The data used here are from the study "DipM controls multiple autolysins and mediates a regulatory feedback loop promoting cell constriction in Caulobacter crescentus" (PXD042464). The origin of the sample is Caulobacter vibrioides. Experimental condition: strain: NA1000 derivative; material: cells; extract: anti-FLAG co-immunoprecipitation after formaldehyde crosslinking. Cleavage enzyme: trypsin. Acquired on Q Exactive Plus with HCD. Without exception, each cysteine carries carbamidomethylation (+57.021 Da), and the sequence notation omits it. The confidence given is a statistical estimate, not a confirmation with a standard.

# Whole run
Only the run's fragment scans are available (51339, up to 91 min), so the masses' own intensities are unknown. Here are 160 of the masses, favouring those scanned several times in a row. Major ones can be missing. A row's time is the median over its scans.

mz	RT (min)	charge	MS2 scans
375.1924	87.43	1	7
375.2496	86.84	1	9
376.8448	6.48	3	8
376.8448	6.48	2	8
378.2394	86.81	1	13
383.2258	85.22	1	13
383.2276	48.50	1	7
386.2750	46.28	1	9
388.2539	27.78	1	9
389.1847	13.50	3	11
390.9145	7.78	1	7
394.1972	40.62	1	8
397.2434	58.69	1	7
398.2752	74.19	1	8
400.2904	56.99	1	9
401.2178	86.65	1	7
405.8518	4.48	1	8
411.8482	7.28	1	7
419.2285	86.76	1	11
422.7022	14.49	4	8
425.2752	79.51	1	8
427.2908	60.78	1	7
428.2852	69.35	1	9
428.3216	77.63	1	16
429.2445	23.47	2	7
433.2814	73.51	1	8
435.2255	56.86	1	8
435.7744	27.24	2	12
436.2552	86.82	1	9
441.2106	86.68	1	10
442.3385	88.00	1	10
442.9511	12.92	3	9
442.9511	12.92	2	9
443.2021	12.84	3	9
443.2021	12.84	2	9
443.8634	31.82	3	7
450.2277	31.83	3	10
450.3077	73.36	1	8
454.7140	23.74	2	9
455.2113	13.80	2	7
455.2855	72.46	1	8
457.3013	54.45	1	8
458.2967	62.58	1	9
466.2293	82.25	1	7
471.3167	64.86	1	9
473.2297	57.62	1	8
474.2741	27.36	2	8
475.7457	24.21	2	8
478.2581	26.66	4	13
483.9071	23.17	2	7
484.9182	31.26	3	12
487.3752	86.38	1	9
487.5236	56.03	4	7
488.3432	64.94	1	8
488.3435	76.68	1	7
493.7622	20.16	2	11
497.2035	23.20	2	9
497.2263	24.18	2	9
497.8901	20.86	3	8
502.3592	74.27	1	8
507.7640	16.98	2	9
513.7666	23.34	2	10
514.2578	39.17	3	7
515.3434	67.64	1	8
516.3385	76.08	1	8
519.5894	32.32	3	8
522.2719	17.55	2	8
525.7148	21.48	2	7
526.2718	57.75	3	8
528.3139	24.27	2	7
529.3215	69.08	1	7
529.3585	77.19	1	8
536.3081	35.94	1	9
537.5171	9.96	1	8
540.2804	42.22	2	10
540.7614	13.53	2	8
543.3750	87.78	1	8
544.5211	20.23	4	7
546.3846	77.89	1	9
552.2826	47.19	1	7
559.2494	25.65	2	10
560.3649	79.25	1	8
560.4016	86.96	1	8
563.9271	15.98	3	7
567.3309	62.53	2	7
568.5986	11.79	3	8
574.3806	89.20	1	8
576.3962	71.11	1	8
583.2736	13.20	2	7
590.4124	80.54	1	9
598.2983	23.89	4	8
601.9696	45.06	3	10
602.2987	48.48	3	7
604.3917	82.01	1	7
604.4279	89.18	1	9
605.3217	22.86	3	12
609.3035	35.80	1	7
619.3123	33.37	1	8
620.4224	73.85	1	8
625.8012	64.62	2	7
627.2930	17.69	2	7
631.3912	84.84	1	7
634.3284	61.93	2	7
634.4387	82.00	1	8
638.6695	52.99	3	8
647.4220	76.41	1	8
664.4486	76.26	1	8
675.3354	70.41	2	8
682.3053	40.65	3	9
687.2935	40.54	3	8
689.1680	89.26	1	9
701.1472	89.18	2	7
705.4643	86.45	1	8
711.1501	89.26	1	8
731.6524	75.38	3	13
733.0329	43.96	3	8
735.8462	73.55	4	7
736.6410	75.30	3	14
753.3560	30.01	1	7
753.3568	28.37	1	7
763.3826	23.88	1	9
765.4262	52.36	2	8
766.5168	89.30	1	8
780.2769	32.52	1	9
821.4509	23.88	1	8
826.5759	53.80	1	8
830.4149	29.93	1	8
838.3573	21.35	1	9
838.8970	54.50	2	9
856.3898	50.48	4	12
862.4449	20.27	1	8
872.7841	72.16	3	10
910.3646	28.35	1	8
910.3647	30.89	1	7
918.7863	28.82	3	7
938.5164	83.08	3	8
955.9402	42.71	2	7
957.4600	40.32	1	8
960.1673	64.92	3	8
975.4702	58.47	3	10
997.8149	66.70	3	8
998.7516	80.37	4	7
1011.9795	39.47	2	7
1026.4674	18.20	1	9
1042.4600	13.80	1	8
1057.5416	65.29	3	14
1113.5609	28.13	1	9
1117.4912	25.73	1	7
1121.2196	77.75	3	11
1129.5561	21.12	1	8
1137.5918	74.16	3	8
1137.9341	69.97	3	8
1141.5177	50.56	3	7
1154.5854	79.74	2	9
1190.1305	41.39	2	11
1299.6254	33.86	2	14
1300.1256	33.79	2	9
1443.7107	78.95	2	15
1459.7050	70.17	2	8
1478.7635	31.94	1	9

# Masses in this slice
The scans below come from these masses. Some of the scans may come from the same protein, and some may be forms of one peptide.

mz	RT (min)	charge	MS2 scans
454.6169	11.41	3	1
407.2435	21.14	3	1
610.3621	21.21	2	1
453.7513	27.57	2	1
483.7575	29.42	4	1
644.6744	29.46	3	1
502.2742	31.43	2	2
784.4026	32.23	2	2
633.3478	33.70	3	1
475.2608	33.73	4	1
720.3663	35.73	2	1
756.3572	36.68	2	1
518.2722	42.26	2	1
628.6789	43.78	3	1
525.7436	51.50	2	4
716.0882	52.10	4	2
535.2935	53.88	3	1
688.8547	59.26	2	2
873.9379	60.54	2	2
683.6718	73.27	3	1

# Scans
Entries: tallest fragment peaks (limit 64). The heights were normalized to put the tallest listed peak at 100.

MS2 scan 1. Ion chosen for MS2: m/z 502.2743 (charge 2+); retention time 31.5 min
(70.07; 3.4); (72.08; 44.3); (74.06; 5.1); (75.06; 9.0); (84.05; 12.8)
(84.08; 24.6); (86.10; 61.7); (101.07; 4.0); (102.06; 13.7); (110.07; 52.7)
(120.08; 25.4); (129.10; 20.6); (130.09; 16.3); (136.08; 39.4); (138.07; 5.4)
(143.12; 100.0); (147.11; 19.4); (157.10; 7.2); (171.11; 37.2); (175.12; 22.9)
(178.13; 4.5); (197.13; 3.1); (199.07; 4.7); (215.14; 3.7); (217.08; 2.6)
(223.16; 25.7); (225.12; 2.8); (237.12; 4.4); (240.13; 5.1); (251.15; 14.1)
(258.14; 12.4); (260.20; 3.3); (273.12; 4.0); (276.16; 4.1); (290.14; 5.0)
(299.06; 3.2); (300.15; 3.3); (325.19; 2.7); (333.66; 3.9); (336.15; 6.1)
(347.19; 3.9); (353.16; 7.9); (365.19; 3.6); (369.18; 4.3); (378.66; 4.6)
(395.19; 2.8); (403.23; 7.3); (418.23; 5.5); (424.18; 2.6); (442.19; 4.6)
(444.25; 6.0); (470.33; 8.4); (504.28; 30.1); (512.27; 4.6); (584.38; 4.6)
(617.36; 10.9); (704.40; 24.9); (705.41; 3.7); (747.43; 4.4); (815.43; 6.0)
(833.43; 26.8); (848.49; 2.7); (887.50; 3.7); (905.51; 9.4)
Assigned peaks:
mz,ion
175.12,y1 +R
403.23,y3 +LD
504.28,y4 +T
617.36,y5 +I
704.40,y6 +S
833.43,y7 +E
171.11,b2 +GI
300.15,b3 +E
273.12,y2-NH3
815.43,y7-H2O
369.18,b4-H2O
143.12,a2
197.13,internal IT-H2O
199.07,internal ES-H2O
215.14,internal IT
217.08,internal ES
74.06,imm. T
84.05,imm. E-H2O
86.10,imm. L/I
102.06,imm. E
Proposed peptides: {"GIESITLDR": "99%"}
Source protein: Argininosuccinate synthase (argG, B8GXL9)
Probable co-eluting peptide: VGTYNPLLK [z=2] - y1 147.11, b2 157.10, b3 258.14, y2 260.20, y4 470.33, y5 584.38, y7 848.49, y8 905.51

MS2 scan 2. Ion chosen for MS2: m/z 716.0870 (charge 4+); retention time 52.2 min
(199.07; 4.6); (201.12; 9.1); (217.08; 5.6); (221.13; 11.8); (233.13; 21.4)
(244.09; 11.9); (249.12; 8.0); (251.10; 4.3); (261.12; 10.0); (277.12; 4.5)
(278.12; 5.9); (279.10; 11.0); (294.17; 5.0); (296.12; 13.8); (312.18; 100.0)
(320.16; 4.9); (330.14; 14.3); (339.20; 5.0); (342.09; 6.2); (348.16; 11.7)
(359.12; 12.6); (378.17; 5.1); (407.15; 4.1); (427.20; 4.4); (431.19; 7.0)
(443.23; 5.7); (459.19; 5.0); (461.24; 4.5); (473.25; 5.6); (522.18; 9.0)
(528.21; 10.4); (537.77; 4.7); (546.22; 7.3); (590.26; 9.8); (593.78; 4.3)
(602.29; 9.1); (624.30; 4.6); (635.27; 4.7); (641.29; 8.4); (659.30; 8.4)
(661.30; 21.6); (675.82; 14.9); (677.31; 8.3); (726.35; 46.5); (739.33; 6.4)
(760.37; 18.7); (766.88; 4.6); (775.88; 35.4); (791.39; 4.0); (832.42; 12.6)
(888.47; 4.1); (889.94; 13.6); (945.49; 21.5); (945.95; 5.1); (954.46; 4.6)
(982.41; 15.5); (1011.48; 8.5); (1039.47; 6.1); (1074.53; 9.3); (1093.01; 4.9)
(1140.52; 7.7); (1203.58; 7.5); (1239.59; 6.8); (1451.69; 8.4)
Assigned peaks:
mz,ion
312.18,y2 +HR
427.20,y3 +D
590.26,y4 +Y
661.30,y5 +A
760.37,y6 +V
888.47,y7 +K
945.49,y8 +G
473.25,y8++
1074.53,y9 +E
537.77,y9++
1203.58,y10 +E
602.29,y10++
675.82,y11++ +F
1451.69,y12 +T
726.35,y12++
775.88,y13++ +V
832.42,y14++ +L
889.94,y15++ +D
1011.48,y17++ +DQ
1093.01,y18++ +Y
217.08,b2 +ES
677.31,b6
294.17,y2-H2O
593.78,y10-NH3++
766.88,y13-H2O++
199.07,b2-H2O
296.12,b3-H2O
459.19,b4-H2O
546.22,b5-H2O
659.30,b6-H2O
201.12,internal SL
221.13,internal TF-CO
233.13,internal PY-CO
244.09,internal DQ
249.12,internal TF
251.10,internal YS
261.12,internal PY
277.12,internal FE
279.10,internal YD
330.14,internal SPY-H2O
348.16,internal SPY
359.12,internal DQD
378.17,internal TFE
407.15,internal YDQ
461.24,internal PYSL
522.18,internal YDQD
624.30,internal PYSLY
739.33,internal PYSLYD
Proposed peptides: {"ESPYSLYDQDLVTFEEGKVAYDHR": "99%"}
Source protein: Argininosuccinate synthase (argG, B8GXL9)

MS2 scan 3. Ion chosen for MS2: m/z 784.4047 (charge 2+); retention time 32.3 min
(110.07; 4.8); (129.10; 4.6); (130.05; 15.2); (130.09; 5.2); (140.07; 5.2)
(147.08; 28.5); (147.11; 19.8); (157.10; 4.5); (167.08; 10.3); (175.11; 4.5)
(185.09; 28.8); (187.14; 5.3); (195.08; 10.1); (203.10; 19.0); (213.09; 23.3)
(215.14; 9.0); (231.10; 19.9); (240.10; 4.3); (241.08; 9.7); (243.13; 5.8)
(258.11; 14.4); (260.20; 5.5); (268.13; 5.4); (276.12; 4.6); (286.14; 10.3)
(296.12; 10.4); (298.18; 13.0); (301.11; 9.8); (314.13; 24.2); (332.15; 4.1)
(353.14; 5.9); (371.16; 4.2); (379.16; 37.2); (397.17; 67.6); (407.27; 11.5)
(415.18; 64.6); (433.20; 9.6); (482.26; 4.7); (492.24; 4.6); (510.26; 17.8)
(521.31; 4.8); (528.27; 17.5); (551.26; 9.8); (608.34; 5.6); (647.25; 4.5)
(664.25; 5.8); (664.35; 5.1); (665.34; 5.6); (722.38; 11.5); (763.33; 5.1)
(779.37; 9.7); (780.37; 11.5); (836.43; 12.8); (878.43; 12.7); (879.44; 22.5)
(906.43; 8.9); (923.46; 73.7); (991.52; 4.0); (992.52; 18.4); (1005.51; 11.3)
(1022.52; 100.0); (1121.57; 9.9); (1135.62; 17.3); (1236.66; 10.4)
Assigned peaks:
mz,ion
147.11,y1 +K
260.20,y2 +I
407.27,y3 +F
521.31,y4 +N
608.34,y5 +S
722.38,y6 +N
836.43,y7 +N
923.46,y8 +S
1022.52,y9 +V
1135.62,y10 +I
1236.66,y11 +T
231.10,b2 +ET
332.15,b3 +T
433.20,b4 +T
129.10,y1-H2O
130.09,y1-NH3
906.43,y8-NH3
1005.51,y9-NH3
213.09,b2-H2O
314.13,b3-H2O
415.18,b4-H2O
528.27,b5-H2O
203.10,a2
187.14,internal TI-CO
215.14,internal TI
Proposed peptides: {"ETTTIVSNNSNFIK": "99%"}
Source protein: Peptidyl-dipeptidase DCP (CCNA_03816, A0A0H3CG38)

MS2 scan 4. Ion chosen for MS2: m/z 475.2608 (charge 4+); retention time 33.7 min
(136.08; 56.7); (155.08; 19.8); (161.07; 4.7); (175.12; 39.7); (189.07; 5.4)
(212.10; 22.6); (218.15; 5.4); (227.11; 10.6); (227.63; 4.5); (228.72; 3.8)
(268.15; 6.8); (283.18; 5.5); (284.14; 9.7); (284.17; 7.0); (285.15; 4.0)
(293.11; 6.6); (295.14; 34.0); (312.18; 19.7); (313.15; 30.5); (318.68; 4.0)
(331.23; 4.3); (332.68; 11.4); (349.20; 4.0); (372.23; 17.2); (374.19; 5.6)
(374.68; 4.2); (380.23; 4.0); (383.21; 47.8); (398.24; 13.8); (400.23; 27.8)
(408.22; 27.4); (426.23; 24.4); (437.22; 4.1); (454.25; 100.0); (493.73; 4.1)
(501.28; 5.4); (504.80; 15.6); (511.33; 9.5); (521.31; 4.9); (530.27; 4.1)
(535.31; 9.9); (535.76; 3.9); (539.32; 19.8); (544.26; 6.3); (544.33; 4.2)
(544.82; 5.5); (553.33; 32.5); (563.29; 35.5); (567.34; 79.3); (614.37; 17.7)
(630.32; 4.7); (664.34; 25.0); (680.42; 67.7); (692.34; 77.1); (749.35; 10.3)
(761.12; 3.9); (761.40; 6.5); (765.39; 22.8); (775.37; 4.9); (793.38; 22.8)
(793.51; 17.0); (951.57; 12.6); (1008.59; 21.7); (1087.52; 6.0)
Assigned peaks:
mz,ion
175.12,y1 +R
312.18,y2 +H
383.21,y3 +A
454.25,y4 +A
227.63,y4++
567.34,y5 +L
284.17,y5++
680.42,y6 +L
793.51,y7 +I
951.57,y9 +GT
1008.59,y10 +G
504.80,y10++
553.33,y11++ +P
400.23,b4
563.29,b5 +Y
692.34,b6 +E
793.38,b7 +T
437.22,y4-NH3
227.11,b2-NH3
284.14,b3-NH3
775.37,b7-H2O
493.73,b10-H2O++
1087.52,b11-H2O
544.26,b11-H2O++
372.23,a4
664.34,a6
765.39,a7
155.08,internal PG
212.10,internal PGG
293.11,internal YE
313.15,internal TPGG
426.23,internal PGGTI
539.32,internal PGGTIL
136.08,imm. Y
Proposed peptides: {"SRGVYETPGGTILLAAHR": "99%"}
Source protein: Argininosuccinate synthase (argG, B8GXL9)

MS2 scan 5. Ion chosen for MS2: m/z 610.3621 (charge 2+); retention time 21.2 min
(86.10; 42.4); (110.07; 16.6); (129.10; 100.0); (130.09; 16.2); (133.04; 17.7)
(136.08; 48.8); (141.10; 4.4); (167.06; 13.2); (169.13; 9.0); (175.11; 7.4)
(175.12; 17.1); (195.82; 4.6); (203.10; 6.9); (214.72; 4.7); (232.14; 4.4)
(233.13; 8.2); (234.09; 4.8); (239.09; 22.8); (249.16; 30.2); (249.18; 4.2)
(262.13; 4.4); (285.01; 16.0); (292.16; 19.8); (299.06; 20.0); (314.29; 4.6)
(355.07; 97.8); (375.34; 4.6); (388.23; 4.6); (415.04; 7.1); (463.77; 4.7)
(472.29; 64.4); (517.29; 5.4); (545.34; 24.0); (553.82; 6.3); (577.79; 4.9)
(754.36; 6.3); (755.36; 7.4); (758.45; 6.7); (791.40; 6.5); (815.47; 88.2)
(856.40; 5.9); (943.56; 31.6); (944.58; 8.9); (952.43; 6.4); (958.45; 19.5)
Assigned peaks:
mz,ion
175.12,y1 +R
232.14,y2 +G
545.34,y5 +TVI
758.45,y7 +NV
815.47,y8 +G
943.56,y9 +K
472.29,y9++
553.82,y10++ +Y
463.77,y9-NH3++
249.16,a2
292.16,internal YK
86.10,imm. L/I
136.08,imm. Y
Proposed peptides: {"LYKGNVTVIGR": "99%"}
Source protein: Argininosuccinate synthase (argG, B8GXL9)

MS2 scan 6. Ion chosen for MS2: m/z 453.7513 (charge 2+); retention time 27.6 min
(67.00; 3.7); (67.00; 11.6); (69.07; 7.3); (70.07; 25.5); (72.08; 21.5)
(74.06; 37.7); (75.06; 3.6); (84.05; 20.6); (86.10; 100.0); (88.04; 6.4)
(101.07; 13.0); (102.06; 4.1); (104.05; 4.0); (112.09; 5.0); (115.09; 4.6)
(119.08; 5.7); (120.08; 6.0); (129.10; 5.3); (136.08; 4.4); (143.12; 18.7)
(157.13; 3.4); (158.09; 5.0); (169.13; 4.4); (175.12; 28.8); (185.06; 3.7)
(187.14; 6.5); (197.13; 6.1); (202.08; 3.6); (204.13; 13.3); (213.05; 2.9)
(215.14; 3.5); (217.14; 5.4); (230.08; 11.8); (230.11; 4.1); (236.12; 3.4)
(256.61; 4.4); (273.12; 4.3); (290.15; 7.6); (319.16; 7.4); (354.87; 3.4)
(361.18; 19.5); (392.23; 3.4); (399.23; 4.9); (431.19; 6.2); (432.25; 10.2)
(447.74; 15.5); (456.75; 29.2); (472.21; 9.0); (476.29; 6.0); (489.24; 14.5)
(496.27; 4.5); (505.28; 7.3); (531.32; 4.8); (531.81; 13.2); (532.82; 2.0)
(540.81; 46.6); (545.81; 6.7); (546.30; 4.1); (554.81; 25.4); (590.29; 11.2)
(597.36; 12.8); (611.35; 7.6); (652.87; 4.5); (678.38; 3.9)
Assigned peaks: none made
Proposed peptides: no reliable match

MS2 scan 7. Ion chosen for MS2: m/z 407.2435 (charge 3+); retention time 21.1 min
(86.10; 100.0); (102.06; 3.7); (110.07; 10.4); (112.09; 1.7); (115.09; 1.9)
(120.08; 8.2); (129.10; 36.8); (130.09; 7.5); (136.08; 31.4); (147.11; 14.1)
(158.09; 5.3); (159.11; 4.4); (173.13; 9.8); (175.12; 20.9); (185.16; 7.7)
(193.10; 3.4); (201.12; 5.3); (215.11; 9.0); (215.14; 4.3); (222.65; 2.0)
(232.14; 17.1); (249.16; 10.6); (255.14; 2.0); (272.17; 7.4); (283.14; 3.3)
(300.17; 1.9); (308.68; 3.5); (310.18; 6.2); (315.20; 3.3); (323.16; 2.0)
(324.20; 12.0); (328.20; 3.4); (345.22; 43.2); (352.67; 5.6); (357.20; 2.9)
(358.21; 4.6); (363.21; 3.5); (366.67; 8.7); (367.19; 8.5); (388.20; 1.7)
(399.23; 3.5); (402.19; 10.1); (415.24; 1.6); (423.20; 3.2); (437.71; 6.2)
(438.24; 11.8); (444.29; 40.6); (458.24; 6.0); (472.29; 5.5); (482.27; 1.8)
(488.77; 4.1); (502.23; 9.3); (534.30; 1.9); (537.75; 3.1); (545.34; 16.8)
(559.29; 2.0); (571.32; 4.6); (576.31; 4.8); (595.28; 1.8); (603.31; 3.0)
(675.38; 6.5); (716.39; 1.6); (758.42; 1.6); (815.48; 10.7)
Same neutral mass as scan 5, at another charge and at about the same time. The peaks in common include scan 5's y1, y2, y5, y8 and y9++.
Assigned peaks:
mz,ion
175.12,y1 +R
232.14,y2 +G
345.22,y3 +I
444.29,y4 +V
545.34,y5 +T
815.48,y8 +GNV
472.29,y9++ +K
576.31,b5
675.38,b6 +V
158.09,y1-NH3
215.11,y2-NH3
328.20,y3-NH3
399.23,y8-H2O++
559.29,b5-NH3
758.42,b7-H2O
249.16,a2
173.13,internal VT-CO
201.12,internal VT
300.17,internal KGN
86.10,imm. L/I
112.09,imm. R-NH3
136.08,imm. Y
Proposed peptides: {"LYKGNVTVIGR": "99%"}
Source protein: Argininosuccinate synthase (argG, B8GXL9)

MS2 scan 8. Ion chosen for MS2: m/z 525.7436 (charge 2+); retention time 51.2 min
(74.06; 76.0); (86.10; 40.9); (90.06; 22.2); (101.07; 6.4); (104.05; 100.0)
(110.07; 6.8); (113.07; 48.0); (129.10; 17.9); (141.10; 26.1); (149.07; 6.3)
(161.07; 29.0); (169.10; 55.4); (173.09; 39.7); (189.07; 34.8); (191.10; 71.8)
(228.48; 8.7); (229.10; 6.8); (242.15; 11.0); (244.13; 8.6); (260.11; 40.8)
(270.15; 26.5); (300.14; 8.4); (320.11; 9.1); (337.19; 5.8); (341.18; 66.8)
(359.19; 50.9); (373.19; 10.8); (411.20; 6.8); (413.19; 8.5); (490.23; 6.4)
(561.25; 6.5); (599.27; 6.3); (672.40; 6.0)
Assigned peaks: none made
Proposed peptides: unassigned

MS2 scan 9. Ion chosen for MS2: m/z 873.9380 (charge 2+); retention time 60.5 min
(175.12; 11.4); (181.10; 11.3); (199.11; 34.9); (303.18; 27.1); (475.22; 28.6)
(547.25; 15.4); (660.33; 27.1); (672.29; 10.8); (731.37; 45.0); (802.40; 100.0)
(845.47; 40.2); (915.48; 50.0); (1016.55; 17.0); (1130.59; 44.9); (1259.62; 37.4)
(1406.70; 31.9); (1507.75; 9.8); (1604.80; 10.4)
Assigned peaks:
mz,ion
175.12,y1 +R
303.18,y3 +AG
547.25,y5 +ED
660.33,y6 +L
731.37,y7 +A
802.40,y8 +A
915.48,y9 +I
1016.55,y10 +T
1130.59,y11 +N
1259.62,y12 +E
1406.70,y13 +F
1507.75,y14 +T
1604.80,y15 +P
181.10,internal PT-H2O
199.11,internal PT
475.22,internal PTFE
Proposed peptides: {"AAPTFENTIAALEDAGR": "99%"}
Source protein: Peptidyl-dipeptidase DCP (CCNA_03816, A0A0H3CG38)

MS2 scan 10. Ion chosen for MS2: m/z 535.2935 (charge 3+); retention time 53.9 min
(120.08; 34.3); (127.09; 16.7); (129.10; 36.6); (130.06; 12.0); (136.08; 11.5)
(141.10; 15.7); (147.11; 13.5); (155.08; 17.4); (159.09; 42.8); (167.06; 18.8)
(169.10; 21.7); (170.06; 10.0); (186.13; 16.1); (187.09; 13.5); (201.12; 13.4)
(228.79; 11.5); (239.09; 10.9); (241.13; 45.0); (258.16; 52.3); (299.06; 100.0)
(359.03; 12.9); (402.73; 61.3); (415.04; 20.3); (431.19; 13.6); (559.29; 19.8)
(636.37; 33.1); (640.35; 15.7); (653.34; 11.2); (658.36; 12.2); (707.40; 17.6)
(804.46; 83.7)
Assigned peaks:
mz,ion
147.11,y1 +K
636.37,y5
707.40,y6 +A
804.46,y7 +P
402.73,y7++
129.10,y1-H2O
258.16,a2
127.09,internal GP-CO
141.10,internal PA-CO
155.08,internal GP
169.10,internal PA
431.19,internal PAFD
559.29,internal PAFDK
120.08,imm. F
159.09,imm. W
Proposed peptides: {"WVGPFGGVPAFDKVK": "90%"}
Source protein: Peptidyl-dipeptidase DCP (CCNA_03816, A0A0H3CG38)

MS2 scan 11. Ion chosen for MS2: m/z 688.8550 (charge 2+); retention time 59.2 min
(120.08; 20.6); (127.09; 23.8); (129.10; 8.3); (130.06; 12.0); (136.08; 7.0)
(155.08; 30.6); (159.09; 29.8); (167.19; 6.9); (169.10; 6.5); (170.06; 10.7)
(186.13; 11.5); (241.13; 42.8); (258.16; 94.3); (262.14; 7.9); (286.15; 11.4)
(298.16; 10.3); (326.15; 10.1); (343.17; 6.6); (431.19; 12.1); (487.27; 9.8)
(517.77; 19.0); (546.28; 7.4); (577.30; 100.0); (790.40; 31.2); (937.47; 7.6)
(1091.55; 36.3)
Assigned peaks:
mz,ion
262.14,y2 +DK
577.30,y5 +PAF
790.40,y8 +GGV
937.47,y9 +F
517.77,y10++ +P
1091.55,y11 +G
546.28,y11++
286.15,b2 +WV
343.17,b3 +G
129.10,y1-H2O
258.16,a2
127.09,internal GP-CO
155.08,internal GP
169.10,internal PA
431.19,internal PAFD
120.08,imm. F
159.09,imm. W
Proposed peptides: {"WVGPFGGVPAFDK": "99%"}
Source protein: Peptidyl-dipeptidase DCP (CCNA_03816, A0A0H3CG38)

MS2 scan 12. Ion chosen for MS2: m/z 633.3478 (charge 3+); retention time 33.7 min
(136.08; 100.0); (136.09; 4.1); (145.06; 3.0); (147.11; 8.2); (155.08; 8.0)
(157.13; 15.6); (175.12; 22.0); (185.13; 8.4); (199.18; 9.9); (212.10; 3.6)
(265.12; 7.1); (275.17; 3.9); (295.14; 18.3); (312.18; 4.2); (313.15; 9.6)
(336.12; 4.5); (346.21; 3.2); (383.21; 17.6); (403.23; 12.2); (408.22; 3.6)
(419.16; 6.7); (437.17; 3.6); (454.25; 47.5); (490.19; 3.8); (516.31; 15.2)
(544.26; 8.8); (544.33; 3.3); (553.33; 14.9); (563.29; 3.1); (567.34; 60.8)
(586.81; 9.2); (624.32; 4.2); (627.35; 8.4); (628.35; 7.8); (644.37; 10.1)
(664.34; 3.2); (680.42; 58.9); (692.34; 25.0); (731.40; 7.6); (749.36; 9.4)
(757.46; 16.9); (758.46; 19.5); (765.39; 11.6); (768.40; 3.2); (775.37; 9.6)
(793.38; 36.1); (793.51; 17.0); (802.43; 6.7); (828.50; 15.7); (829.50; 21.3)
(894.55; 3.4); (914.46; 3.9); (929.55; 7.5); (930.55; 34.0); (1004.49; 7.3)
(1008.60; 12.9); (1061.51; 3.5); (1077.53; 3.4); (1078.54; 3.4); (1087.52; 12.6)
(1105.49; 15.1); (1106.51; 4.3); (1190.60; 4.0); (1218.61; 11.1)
Same neutral mass as scan 4, in a different charge state and at about the same time. The peaks in common include that scan's y2, y3, y4, y5, y6, y7, y10 and y11++.
Assigned peaks:
mz,ion
175.12,y1 +R
312.18,y2 +H
383.21,y3 +A
454.25,y4 +A
567.34,y5 +L
680.42,y6 +L
793.51,y7 +I
894.55,y8 +T
1008.60,y10 +GG
553.33,y11++ +P
563.29,b5
692.34,b6 +E
793.38,b7 +T
1004.49,b10 +PGG
1218.61,b12 +TI
544.33,y11-H2O++
775.37,b7-H2O
1087.52,b11-H2O
544.26,b11-H2O++
664.34,a6
765.39,a7
627.35,precursor-H2O+++
155.08,internal PG
157.13,internal LA-CO
185.13,internal LA
212.10,internal PGG
313.15,internal TPGG
136.08,imm. Y
Proposed peptides: {"SRGVYETPGGTILLAAHR": "99%"}
Source protein: Argininosuccinate synthase (argG, B8GXL9)
Probable co-eluting peptide: DGYTALQLGAGAK [z=2] - y1 147.11, y3 275.17, b3 336.12, y4 346.21, y5 403.23, b4 437.17, y6 516.31, y7 644.37, y8 757.46, y9 828.50, y10 929.55

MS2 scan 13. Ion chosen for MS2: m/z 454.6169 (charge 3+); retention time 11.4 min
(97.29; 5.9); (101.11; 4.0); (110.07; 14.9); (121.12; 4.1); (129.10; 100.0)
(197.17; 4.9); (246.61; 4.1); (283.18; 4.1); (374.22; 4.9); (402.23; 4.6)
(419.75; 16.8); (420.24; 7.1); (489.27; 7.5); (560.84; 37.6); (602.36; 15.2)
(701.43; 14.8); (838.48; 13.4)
Assigned peaks:
mz,ion
489.27,y4
602.36,y5 +I
701.43,y6 +V
838.48,y7 +H
419.75,y7++
560.84,y10++ +PGK
374.22,y10+++
101.11,a1
283.18,internal PGK
110.07,imm. H
Proposed peptides: {"KLPGKHVIVNTR": "90%"}
Source protein: Peptidyl-dipeptidase DCP (CCNA_03816, A0A0H3CG38)

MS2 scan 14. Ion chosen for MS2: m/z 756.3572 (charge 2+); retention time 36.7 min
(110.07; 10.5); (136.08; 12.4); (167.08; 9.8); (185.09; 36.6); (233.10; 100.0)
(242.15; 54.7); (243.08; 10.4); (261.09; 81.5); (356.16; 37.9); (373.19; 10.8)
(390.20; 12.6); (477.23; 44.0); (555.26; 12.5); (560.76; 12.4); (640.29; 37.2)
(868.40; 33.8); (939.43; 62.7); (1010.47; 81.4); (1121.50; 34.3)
Assigned peaks:
mz,ion
390.20,y3 +QDK
477.23,y4 +S
640.29,y5 +Y
868.40,y7 +ID
939.43,y8 +A
1010.47,y9 +A
261.09,b2 +EM
1121.50,y10-NH3
560.76,y10-H2O++
243.08,b2-H2O
356.16,b3-H2O
555.26,b5-H2O
233.10,a2
242.15,internal LQ
136.08,imm. Y
Proposed peptides: {"EMLQAAIDYSQDK": "99%"}
Source protein: Argininosuccinate synthase (argG, B8GXL9)

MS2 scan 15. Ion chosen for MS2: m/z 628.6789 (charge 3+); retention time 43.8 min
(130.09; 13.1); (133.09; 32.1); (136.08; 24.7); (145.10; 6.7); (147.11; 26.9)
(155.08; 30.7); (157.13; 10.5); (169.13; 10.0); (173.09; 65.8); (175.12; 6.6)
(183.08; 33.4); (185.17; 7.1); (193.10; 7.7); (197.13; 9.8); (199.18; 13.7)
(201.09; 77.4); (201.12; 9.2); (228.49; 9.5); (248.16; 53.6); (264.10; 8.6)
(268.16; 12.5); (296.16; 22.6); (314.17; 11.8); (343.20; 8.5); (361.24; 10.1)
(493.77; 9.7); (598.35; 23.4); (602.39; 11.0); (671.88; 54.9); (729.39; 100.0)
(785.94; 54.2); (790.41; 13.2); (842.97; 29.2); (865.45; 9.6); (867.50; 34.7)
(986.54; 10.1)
Assigned peaks:
mz,ion
147.11,y1 +K
248.16,y2 +T
361.24,y3 +I
602.39,y5 +IQ
867.50,y7 +HQ
598.35,y10++ +AEK
671.88,y11++ +F
729.39,y12++ +D
785.94,y13++ +L
201.09,b2 +EA
314.17,b3 +L
130.09,y1-NH3
183.08,b2-H2O
296.16,b3-H2O
173.09,a2
Proposed peptides: {"EALLDFAEKHQIQITK": "99%"}
Source protein: Argininosuccinate synthase (argG, B8GXL9)

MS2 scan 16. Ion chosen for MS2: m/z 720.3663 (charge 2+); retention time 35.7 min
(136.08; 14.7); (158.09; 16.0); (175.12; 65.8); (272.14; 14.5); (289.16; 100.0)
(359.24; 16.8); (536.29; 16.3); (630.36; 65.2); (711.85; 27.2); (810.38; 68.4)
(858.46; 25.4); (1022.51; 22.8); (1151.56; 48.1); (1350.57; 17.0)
Assigned peaks:
mz,ion
175.12,y1 +R
289.16,y2 +N
630.36,y5 +LVE
858.46,y7 +LD
536.29,y9++ +GR
810.38,b8
1022.51,b10 +LV
1151.56,b11 +E
158.09,y1-NH3
272.14,y2-NH3
711.85,precursor-NH3++
Proposed peptides: {"DN[Ammonia-loss]GVGRLDLVENR": "70%", "none of these": "30%"}
Source protein: Argininosuccinate synthase (argG, B8GXL9), if the peptide is right

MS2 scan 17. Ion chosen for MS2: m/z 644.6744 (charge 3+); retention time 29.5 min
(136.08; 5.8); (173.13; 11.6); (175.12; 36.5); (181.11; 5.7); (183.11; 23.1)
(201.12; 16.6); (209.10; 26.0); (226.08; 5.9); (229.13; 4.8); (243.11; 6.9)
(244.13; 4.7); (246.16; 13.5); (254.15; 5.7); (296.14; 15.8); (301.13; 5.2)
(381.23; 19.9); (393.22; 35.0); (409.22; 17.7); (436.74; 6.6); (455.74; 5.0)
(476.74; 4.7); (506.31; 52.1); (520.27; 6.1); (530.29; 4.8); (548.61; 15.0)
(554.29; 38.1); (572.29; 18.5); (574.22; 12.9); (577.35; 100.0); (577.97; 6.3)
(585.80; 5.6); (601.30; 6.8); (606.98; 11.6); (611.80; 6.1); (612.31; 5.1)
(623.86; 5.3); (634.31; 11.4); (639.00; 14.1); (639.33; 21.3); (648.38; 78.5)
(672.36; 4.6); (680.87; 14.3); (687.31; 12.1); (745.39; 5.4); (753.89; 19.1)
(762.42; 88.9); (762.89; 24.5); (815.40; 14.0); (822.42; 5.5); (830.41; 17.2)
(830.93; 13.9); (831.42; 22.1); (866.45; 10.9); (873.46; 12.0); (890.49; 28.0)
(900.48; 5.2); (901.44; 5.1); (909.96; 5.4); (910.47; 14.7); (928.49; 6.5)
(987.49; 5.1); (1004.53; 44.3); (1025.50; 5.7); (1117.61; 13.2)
Assigned peaks:
mz,ion
175.12,y1 +R
246.16,y2 +A
393.22,y3 +F
506.31,y4 +L
577.35,y5 +A
648.38,y6 +A
762.42,y7 +N
890.49,y8 +Q
1004.53,y9 +N
1117.61,y10 +I
680.87,y12++ +DK
830.93,y14++ +HY
554.29,y14+++
866.45,y15++ +A
577.97,y15+++
909.96,y16++ +S
606.98,y16+++
201.12,b2 +LS
409.22,b4 +AH
572.29,b5 +Y
687.31,b6 +D
815.40,b7 +K
928.49,b8 +I
585.80,b10++ +NQ
229.13,y2-NH3
745.39,y7-NH3
873.46,y8-NH3
672.36,y12-NH3++
753.89,y13-NH3++
822.42,y14-NH3++
901.44,y16-NH3++
183.11,b2-H2O
254.15,b3-H2O
910.47,b8-H2O
455.74,b8-H2O++
1025.50,b9-NH3
173.13,a2
381.23,a4
639.00,precursor-NH3+++
181.11,internal AH-CO
209.10,internal AH
243.11,internal NQ
244.13,internal DK
296.14,internal SAH
301.13,internal HY
136.08,imm. Y
639.33,precursor-NH3+++ isotope
Proposed peptides: {"LSAHYDKINQNAALFAR": "99%"}
Source protein: Peptidyl-dipeptidase DCP (CCNA_03816, A0A0H3CG38)

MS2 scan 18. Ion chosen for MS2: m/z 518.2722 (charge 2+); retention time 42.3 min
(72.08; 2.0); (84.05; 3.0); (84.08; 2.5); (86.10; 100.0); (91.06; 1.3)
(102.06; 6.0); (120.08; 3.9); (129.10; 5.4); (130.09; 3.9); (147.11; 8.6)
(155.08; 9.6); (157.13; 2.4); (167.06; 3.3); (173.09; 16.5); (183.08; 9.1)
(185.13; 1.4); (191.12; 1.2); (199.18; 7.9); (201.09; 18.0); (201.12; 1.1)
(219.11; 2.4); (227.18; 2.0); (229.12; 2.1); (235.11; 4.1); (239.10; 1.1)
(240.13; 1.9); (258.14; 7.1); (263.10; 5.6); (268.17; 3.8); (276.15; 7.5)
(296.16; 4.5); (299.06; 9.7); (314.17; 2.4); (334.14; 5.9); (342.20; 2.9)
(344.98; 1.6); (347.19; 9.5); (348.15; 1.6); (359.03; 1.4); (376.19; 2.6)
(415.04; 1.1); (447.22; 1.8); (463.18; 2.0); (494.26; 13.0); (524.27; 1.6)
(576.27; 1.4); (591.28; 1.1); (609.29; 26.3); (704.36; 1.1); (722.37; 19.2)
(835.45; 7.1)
Against scan 15, the neutral mass is about 848.49 Da lighter. Shared peaks include that scan's b2, b3 and y1.
Assigned peaks:
mz,ion
147.11,y1 +K
276.15,y2 +E
347.19,y3 +A
494.26,y4 +F
609.29,y5 +D
722.37,y6 +L
835.45,y7 +L
201.09,b2 +EA
314.17,b3 +L
129.10,y1-H2O
130.09,y1-NH3
258.14,y2-H2O
591.28,y5-H2O
704.36,y6-H2O
183.08,b2-H2O
296.16,b3-H2O
524.27,b5-H2O
102.06,a1
173.09,a2
157.13,internal AL-CO
185.13,internal AL
191.12,internal FA-CO
199.18,internal LL-CO
201.12,internal LD-CO
219.11,internal FA
227.18,internal LL
229.12,internal LD
235.11,internal DF-CO
263.10,internal DF
334.14,internal DFA
342.20,internal LLD
348.15,internal FAE
376.19,internal LDF
447.22,internal LDFA
463.18,internal DFAE
84.05,imm. E-H2O
84.08,imm. K-NH3
86.10,imm. L/I
120.08,imm. F
Proposed peptides: {"EALLDFAEK": "99%"}
Source protein: Argininosuccinate synthase (argG, B8GXL9)

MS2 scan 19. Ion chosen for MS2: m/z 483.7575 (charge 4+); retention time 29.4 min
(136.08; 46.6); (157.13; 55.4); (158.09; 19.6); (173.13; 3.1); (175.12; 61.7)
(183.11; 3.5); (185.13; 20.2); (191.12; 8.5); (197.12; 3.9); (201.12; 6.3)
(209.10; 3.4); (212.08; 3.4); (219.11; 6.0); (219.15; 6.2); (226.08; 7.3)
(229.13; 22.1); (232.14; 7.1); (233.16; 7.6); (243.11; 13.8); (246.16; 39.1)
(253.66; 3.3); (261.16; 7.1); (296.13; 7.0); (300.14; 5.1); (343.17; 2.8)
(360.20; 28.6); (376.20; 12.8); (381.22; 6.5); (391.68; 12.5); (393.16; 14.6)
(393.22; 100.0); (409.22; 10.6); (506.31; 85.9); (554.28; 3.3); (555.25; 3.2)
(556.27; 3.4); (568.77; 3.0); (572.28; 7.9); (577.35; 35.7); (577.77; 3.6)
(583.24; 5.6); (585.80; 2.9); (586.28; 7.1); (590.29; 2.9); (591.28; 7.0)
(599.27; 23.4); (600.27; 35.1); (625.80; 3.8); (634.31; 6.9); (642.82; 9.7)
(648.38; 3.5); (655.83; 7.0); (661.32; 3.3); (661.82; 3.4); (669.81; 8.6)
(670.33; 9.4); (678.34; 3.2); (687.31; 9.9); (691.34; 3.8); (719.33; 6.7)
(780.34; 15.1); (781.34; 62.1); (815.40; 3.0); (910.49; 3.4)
The same neutral mass as scan 17, at another charge and at about the same time. The peaks in common include that scan's b7, b10++, y1, y2, y3, y4, y5 and y6.
Assigned peaks:
mz,ion
175.12,y1 +R
246.16,y2 +A
393.22,y3 +F
197.12,y3++
506.31,y4 +L
253.66,y4++
577.35,y5 +A
648.38,y6 +A
201.12,b2 +LS
409.22,b4 +AH
572.28,b5 +Y
687.31,b6 +D
815.40,b7 +K
585.80,b10++ +INQ
642.82,b11++ +N
678.34,b12++ +A
158.09,y1-NH3
229.13,y2-NH3
376.20,y3-NH3
183.11,b2-H2O
554.28,b5-H2O
634.31,b11-NH3++
173.13,a2
381.22,a4
157.13,internal AL-CO
185.13,internal AL
191.12,internal FA-CO
209.10,internal AH
219.11,internal FA
233.16,internal LF-CO
243.11,internal NQ
261.16,internal LF
296.13,internal SAH
136.08,imm. Y
Proposed peptides: {"LSAHYDKINQNAALFAR": "99%"}
Source protein: Peptidyl-dipeptidase DCP (CCNA_03816, A0A0H3CG38)

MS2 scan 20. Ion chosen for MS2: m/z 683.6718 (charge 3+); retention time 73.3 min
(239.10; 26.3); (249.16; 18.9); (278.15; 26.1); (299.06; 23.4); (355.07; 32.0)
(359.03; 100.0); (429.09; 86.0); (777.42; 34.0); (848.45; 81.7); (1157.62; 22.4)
Assigned peaks:
mz,ion
278.15,y2 +MK
777.42,y7
848.45,y8 +A
Proposed peptides: {"FGQGFGTTEYLASALIDMK": "60%", "none of these": "40%"}
Source protein: Peptidyl-dipeptidase DCP (CCNA_03816, A0A0H3CG38), if the peptide is right

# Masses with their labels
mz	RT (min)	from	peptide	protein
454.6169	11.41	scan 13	KLPGKHVIVNTR	Peptidyl-dipeptidase DCP (A0A0H3CG38)
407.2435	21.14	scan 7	LYKGNVTVIGR	argG
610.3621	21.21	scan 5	LYKGNVTVIGR	argG
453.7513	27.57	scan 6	unassigned	-
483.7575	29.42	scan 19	LSAHYDKINQNAALFAR	Peptidyl-dipeptidase DCP (A0A0H3CG38)
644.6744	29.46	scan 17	LSAHYDKINQNAALFAR	Peptidyl-dipeptidase DCP (A0A0H3CG38)
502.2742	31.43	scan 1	GIESITLDR	argG
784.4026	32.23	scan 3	ETTTIVSNNSNFIK	Peptidyl-dipeptidase DCP (A0A0H3CG38)
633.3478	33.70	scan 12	SRGVYETPGGTILLAAHR	argG
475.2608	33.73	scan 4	SRGVYETPGGTILLAAHR	argG
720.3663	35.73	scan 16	DN[Ammonia-loss]GVGRLDLVENR (uncertain)	argG, if the peptide is right
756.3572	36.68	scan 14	EMLQAAIDYSQDK	argG
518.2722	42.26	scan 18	EALLDFAEK	argG
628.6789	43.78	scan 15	EALLDFAEKHQIQITK	argG
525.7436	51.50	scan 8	unassigned	-
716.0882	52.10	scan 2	ESPYSLYDQDLVTFEEGKVAYDHR	argG
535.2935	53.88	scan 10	WVGPFGGVPAFDKVK	Peptidyl-dipeptidase DCP (A0A0H3CG38)
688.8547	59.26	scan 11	WVGPFGGVPAFDK	Peptidyl-dipeptidase DCP (A0A0H3CG38)
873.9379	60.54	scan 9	AAPTFENTIAALEDAGR	Peptidyl-dipeptidase DCP (A0A0H3CG38)
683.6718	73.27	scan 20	FGQGFGTTEYLASALIDMK (uncertain)	Peptidyl-dipeptidase DCP (A0A0H3CG38), if the peptide is right

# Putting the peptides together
- Scans 1, 2, 4, 5, 7, 12, 14, 15 and 18: 7 peptides of Argininosuccinate synthase (argG, B8GXL9). These scans cover residues 159-174, 276-302, 330-342 and 351-385 of its 408 residues. Scan 16 may belong here too.
- Scans 3, 9, 10, 11, 13, 17 and 19: 6 peptides of Peptidyl-dipeptidase DCP (CCNA_03816, A0A0H3CG38). These scans cover residues 36-50, 77-93, 125-141, 236-247 and 461-474 of its 708 residues. Scan 20 may belong here too.